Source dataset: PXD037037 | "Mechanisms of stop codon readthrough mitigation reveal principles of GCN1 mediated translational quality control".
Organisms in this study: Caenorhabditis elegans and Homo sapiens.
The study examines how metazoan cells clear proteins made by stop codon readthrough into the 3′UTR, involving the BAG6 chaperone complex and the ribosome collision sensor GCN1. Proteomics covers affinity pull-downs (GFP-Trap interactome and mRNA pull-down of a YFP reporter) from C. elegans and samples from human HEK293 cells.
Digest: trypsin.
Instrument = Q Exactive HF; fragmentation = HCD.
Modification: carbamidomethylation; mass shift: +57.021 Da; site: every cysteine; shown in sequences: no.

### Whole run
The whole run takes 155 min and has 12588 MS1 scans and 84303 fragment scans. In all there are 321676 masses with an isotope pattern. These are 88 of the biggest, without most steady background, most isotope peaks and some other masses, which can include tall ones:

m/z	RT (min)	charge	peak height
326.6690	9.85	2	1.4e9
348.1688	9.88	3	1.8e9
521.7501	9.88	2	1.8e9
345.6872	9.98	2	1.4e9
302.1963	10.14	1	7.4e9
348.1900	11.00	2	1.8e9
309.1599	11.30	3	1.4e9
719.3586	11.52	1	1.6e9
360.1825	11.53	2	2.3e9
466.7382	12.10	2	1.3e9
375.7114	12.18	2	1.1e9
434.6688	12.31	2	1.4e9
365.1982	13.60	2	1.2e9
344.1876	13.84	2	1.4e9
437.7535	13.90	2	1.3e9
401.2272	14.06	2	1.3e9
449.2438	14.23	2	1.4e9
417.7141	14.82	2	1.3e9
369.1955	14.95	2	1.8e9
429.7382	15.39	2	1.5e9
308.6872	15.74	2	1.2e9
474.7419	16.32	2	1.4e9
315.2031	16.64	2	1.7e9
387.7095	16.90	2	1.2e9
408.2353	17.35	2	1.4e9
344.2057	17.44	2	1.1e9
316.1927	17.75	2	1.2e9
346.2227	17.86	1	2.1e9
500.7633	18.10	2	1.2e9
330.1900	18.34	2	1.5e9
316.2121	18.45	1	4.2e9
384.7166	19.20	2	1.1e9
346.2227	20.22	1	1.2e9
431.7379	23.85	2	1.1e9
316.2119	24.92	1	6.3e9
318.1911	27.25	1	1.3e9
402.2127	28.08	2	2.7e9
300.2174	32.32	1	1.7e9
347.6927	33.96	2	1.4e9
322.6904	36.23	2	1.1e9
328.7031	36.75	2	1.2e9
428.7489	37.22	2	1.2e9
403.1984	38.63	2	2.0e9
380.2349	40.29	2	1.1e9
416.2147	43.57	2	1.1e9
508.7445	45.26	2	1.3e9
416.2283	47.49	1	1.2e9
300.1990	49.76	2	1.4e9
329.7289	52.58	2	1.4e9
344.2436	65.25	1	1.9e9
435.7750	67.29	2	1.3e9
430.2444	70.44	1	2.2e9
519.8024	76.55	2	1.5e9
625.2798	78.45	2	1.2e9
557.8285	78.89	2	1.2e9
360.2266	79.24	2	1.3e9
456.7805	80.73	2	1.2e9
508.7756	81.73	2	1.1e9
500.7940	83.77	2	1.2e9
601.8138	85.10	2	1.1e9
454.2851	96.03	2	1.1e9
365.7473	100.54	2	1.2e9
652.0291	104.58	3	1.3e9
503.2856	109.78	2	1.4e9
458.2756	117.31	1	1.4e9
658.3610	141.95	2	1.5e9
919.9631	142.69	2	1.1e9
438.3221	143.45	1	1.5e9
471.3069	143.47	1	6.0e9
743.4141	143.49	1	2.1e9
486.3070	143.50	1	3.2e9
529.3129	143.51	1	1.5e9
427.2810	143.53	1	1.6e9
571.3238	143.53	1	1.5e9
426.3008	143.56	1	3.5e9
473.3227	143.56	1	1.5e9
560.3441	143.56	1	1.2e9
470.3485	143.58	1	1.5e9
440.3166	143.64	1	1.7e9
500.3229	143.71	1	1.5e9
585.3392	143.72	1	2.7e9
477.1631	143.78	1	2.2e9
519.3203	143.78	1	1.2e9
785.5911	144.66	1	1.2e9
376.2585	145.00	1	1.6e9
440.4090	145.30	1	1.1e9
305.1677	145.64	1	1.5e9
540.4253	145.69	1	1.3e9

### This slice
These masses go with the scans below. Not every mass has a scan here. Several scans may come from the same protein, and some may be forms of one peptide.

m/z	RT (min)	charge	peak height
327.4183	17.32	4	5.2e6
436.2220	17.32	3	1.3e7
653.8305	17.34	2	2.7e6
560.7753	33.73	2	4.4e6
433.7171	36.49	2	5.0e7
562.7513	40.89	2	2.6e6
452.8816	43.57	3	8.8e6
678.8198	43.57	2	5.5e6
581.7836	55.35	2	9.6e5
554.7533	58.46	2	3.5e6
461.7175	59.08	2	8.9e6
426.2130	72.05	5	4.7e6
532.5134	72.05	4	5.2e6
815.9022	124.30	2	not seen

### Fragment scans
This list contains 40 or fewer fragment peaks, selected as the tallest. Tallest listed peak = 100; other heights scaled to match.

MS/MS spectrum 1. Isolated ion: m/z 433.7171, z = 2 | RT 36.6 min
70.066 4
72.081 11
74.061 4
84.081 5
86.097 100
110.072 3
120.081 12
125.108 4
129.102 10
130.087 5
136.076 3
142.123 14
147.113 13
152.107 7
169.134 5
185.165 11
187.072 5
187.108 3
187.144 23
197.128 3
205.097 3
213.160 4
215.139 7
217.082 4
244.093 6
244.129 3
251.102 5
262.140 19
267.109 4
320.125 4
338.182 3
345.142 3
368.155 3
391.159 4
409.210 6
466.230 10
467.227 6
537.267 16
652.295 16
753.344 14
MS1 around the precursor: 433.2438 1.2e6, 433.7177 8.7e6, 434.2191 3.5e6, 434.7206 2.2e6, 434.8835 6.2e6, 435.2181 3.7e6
Peak annotations:
147.113 y1
262.140 y2
409.210 y3
466.230 y4
537.267 y5
652.295 y6
753.344 y7
215.139 b2
129.102 y1-H2O
130.087 y1-NH3
244.129 y2-H2O
197.128 b2-H2O
187.144 a2
187.072 DA internal
205.097 GF internal
217.082 TD internal
244.093 DAG internal
320.125 GFD internal
345.142 TDAG internal
391.159 DAGF internal
74.061 immonium T
84.081 immonium K-NH3
86.097 immonium L/I
120.081 immonium F
Interpretation: LTDAGFDK, probability 99%
From: Barrier-to-autointegration factor 1 (baf-1, Q03565)

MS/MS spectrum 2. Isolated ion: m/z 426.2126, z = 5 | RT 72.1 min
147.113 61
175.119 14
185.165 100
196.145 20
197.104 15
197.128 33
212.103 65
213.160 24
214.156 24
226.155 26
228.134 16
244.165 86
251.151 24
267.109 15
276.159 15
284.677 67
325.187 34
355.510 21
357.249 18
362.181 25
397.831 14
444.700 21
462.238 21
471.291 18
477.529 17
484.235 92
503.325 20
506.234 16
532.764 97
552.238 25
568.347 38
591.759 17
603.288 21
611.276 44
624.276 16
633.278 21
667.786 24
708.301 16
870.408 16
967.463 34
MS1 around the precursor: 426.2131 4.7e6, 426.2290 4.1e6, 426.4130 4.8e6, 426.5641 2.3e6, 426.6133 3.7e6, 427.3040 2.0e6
Peak annotations:
147.113 y1
244.165 y2
357.249 y3
471.291 y4
568.347 y5
284.677 y5^2+
228.134 b2
226.155 y2-H2O
362.181 b6-NH3^2+
325.187 PNL internal
Interpretation: VQLHFDAEHEESHPNLPK, probability 90%
From: CHK kinase-like domain-containing protein (C29F7.2, O17621)

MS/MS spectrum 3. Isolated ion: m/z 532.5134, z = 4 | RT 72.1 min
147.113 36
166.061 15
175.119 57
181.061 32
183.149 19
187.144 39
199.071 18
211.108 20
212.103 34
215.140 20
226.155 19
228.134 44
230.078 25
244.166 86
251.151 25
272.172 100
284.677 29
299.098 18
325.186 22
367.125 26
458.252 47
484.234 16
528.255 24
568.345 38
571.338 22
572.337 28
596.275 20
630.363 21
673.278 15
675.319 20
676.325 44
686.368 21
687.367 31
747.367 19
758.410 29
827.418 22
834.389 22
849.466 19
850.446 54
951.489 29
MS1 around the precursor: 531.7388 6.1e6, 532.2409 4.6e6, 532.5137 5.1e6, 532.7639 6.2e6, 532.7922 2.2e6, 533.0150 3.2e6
The same neutral mass as scan 2, in a different charge state and at about the same time. Recurring here: scan 2's b2, y1, y2, y5 and y5^2+.
Peak annotations:
147.113 y1
244.166 y2
568.345 y5
284.677 y5^2+
596.275 y15^3+
228.134 b2
226.155 y2-H2O
211.108 b2-NH3
528.255 p-NH3^4+
325.186 PNL internal
Interpretation: VQLHFDAEHEESHPNLPK, probability 90%
From: CHK kinase-like domain-containing protein (C29F7.2, O17621)

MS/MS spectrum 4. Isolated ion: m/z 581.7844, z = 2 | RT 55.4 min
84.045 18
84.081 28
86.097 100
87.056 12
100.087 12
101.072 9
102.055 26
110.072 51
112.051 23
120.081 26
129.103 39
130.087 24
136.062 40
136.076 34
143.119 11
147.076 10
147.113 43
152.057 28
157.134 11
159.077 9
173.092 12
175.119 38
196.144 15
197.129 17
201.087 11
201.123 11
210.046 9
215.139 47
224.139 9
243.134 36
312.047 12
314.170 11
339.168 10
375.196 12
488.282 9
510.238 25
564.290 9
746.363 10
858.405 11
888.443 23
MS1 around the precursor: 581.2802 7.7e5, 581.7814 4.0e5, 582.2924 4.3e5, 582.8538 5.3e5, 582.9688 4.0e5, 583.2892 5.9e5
Peak annotations:
175.119 y1
375.196 y3
488.282 y4
243.134 b2
215.139 a2
314.170 EIA internal
84.045 immonium E-H2O
86.097 immonium L/I
102.055 immonium E
Interpretation: LEDSTEIAER, probability 50%
From: CCD97-like C-terminal domain-containing protein (CELE_R10D12.13, Q9U385), if the peptide is right

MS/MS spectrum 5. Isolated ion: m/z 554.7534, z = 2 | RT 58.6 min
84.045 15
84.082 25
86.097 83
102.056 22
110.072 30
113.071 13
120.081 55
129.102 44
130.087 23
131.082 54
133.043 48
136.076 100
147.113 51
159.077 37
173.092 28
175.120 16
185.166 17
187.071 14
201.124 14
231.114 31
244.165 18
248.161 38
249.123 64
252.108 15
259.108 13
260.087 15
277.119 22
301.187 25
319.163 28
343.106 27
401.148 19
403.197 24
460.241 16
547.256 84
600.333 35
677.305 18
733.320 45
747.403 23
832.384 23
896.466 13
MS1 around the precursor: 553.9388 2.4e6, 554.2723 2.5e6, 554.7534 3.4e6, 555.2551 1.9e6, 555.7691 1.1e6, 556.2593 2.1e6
Peak annotations:
147.113 y1
319.163 y3
547.256 y5
733.320 y7
832.384 y8
277.119 b2
129.102 y1-H2O
130.087 y1-NH3
259.108 b2-H2O
102.056 a1
249.123 a2
401.148 PMGD internal
84.045 immonium E-H2O
84.082 immonium K-NH3
120.081 immonium F
Interpretation: EFVGEPMGDK, probability 99%
From: Barrier-to-autointegration factor 1 (baf-1, Q03565)

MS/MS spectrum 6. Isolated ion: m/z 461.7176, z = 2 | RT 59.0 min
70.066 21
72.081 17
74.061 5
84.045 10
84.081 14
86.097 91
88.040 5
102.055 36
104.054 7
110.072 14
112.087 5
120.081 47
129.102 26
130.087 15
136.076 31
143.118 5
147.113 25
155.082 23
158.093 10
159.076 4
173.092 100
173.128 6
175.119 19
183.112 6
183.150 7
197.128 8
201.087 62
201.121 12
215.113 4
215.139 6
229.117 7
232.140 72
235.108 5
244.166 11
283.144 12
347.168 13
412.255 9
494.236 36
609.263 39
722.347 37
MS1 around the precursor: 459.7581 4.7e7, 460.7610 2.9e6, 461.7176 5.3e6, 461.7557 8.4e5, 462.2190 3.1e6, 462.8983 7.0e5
Peak annotations:
175.119 y1
232.140 y2
347.168 y3
494.236 y4
609.263 y5
722.347 y6
201.087 b2
158.093 y1-NH3
215.113 y2-NH3
173.092 a2
229.117 LD internal
84.045 immonium E-H2O
86.097 immonium L/I
88.040 immonium D
102.055 immonium E
112.087 immonium R-NH3
120.081 immonium F
Interpretation: AELDFDGR, probability 99%
From: Proton-coupled zinc antiporter SLC30A9, mitochondrial (slc-30a9, Q3V5J4)

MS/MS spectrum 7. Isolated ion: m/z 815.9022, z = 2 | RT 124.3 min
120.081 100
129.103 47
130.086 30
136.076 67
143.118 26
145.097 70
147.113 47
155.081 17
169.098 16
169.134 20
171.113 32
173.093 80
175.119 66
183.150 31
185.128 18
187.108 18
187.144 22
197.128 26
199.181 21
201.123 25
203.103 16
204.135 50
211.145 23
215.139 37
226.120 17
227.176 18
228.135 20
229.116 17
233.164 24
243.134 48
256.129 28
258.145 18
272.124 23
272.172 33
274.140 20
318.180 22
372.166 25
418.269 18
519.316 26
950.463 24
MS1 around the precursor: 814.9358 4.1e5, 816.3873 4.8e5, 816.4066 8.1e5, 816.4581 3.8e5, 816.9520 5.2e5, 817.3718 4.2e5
Peak annotations:
147.113 y1
204.135 y2
418.269 y4
519.316 y5
173.093 b2
274.140 b3
129.103 y1-H2O
130.086 y1-NH3
187.108 y2-NH3
155.081 b2-H2O
256.129 b3-H2O
145.097 a2
143.118 IG-CO internal
171.113 IG internal
187.144 LT-CO internal
197.128 LT-H2O internal
203.103 TT internal
215.139 LT internal
120.081 immonium F
136.076 immonium Y
Interpretation: TATANDFDYLTTIGK, probability 90%
From: Serine/threonine-protein kinase sgk-1 (sgk-1, Q2PJ68)

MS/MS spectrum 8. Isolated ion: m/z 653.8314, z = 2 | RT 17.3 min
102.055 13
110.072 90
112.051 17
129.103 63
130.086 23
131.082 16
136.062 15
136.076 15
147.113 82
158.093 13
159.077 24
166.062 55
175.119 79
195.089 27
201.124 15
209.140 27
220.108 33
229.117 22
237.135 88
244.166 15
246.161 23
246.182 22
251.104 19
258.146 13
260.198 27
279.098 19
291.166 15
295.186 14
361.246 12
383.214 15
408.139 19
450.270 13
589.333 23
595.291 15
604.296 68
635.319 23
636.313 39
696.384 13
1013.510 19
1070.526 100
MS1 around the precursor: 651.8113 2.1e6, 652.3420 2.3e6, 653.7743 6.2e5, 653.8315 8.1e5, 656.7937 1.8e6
Peak annotations:
175.119 y1
383.214 y3
696.384 y6
1013.510 y9
1070.526 y10
604.296 y11^2+
237.135 b2
158.093 y1-NH3
595.291 y11-H2O^2+
209.140 a2
195.089 HG internal
102.055 immonium E
110.072 immonium H
Interpretation: VHGSTEALEAHR, probability 99%
From: Proton-coupled zinc antiporter SLC30A9, mitochondrial (slc-30a9, Q3V5J4)

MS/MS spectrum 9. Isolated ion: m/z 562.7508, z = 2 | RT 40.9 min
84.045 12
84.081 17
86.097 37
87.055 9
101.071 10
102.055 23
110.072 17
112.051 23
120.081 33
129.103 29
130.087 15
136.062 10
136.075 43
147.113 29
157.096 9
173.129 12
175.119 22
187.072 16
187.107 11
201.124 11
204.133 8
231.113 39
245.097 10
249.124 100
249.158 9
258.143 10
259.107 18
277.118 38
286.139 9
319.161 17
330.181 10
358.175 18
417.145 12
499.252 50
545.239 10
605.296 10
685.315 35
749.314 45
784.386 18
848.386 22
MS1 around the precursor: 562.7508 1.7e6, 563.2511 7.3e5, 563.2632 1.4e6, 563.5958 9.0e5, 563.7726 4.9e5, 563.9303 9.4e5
Relative to scan 5, the neutral mass is about 15.99 Da heavier. Shared peaks include that scan's b2, y1 and y3. Shifted by that mass: that scan's y7 to 749.314, y8 to 848.386.
Peak annotations:
147.113 y1
319.161 y3
749.314 y7
848.386 y8
277.118 b2
129.103 y1-H2O
130.087 y1-NH3
499.252 y5-CH4SO
545.239 y5-H2O
685.315 y7-CH4SO
784.386 y8-CH4SO
259.107 b2-H2O
358.175 b3-H2O
102.055 a1
249.124 a2
157.096 VG internal
187.072 GE internal
245.097 PM[+15.9949] internal
286.139 VGE internal
417.145 PM[+15.9949]GD internal
84.045 immonium E-H2O
84.081 immonium K-NH3
120.081 immonium F
Interpretation: EFVGEPM[+15.9949]GDK, probability 90%
From: Barrier-to-autointegration factor 1 (baf-1, Q03565)

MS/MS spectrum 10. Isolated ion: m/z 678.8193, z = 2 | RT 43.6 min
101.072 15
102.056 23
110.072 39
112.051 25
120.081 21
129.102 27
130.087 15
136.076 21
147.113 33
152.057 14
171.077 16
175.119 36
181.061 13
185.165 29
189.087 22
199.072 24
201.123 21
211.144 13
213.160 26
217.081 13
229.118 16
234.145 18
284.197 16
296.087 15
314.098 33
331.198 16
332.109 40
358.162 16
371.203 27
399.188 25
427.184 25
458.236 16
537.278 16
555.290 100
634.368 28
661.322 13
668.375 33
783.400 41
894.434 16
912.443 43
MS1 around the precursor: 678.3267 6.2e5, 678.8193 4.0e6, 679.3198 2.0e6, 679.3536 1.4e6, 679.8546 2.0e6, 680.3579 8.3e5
Peak annotations:
147.113 y1
234.145 y2
371.203 y3
458.236 y4
555.290 y5
668.375 y6
783.400 y7
912.443 y8
217.081 b2
332.109 b3
129.102 y1-H2O
130.087 y1-NH3
537.278 y5-H2O
894.434 y8-H2O
199.072 b2-H2O
314.098 b3-H2O
427.184 b4-H2O
102.056 a1
189.087 a2
201.123 DL-CO internal
211.144 LP internal
229.118 DL internal
358.162 DLE internal
110.072 immonium H
Interpretation: ESDLEDLPSHSK, probability 99%
From: Proton-coupled zinc antiporter SLC30A9, mitochondrial (slc-30a9, Q3V5J4)

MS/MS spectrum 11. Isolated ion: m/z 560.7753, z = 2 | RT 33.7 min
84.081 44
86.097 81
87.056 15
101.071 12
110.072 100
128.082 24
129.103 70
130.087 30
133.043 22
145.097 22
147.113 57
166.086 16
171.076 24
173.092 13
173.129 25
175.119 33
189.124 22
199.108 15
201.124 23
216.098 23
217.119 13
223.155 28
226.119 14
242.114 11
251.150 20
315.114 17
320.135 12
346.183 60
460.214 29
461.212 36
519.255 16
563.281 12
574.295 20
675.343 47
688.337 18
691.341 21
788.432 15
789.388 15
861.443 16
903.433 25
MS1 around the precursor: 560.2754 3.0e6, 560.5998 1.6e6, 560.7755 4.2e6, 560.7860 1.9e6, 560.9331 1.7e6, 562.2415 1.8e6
Peak annotations:
175.119 y1
519.255 y4
675.343 y6
788.432 y7
173.092 b2
315.114 b3-H2O
145.097 a2
86.097 immonium L/I
101.071 immonium Q
133.043 immonium C(cam)
Interpretation: ATCLGVEQSR, probability 99%
From: Proton-coupled zinc antiporter SLC30A9, mitochondrial (slc-30a9, Q3V5J4)

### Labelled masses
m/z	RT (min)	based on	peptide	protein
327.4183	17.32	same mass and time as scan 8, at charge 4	VHGSTEALEAHR	slc-30a9
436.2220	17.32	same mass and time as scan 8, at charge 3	VHGSTEALEAHR	slc-30a9
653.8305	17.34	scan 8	VHGSTEALEAHR	slc-30a9
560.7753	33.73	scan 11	ATCLGVEQSR	slc-30a9
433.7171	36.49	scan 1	LTDAGFDK	baf-1
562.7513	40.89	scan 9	EFVGEPM[+15.9949]GDK	baf-1
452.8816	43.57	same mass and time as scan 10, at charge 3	ESDLEDLPSHSK	slc-30a9
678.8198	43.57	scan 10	ESDLEDLPSHSK	slc-30a9
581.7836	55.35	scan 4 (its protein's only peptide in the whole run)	LEDSTEIAER (uncertain)	CCD97-like C-terminal domain-containing protein (Q9U385), if the peptide is right (rests on one peptide)
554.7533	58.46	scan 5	EFVGEPMGDK	baf-1
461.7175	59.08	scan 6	AELDFDGR	slc-30a9
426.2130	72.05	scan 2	VQLHFDAEHEESHPNLPK	C29F7.2
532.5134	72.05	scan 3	VQLHFDAEHEESHPNLPK	C29F7.2
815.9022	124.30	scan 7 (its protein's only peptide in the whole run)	TATANDFDYLTTIGK	sgk-1 (rests on one peptide)

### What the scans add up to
- Scans 1, 5 and 9: 2 peptides of Barrier-to-autointegration factor 1 (baf-1, Q03565). These scans cover residues 9-18 and 34-41 of its 89 residues.
- Scans 6, 8, 10 and 11: 4 peptides of Proton-coupled zinc antiporter SLC30A9, mitochondrial (slc-30a9, Q3V5J4). These scans cover residues 81-92, 120-131, 406-415 and 418-425 of its 495 residues.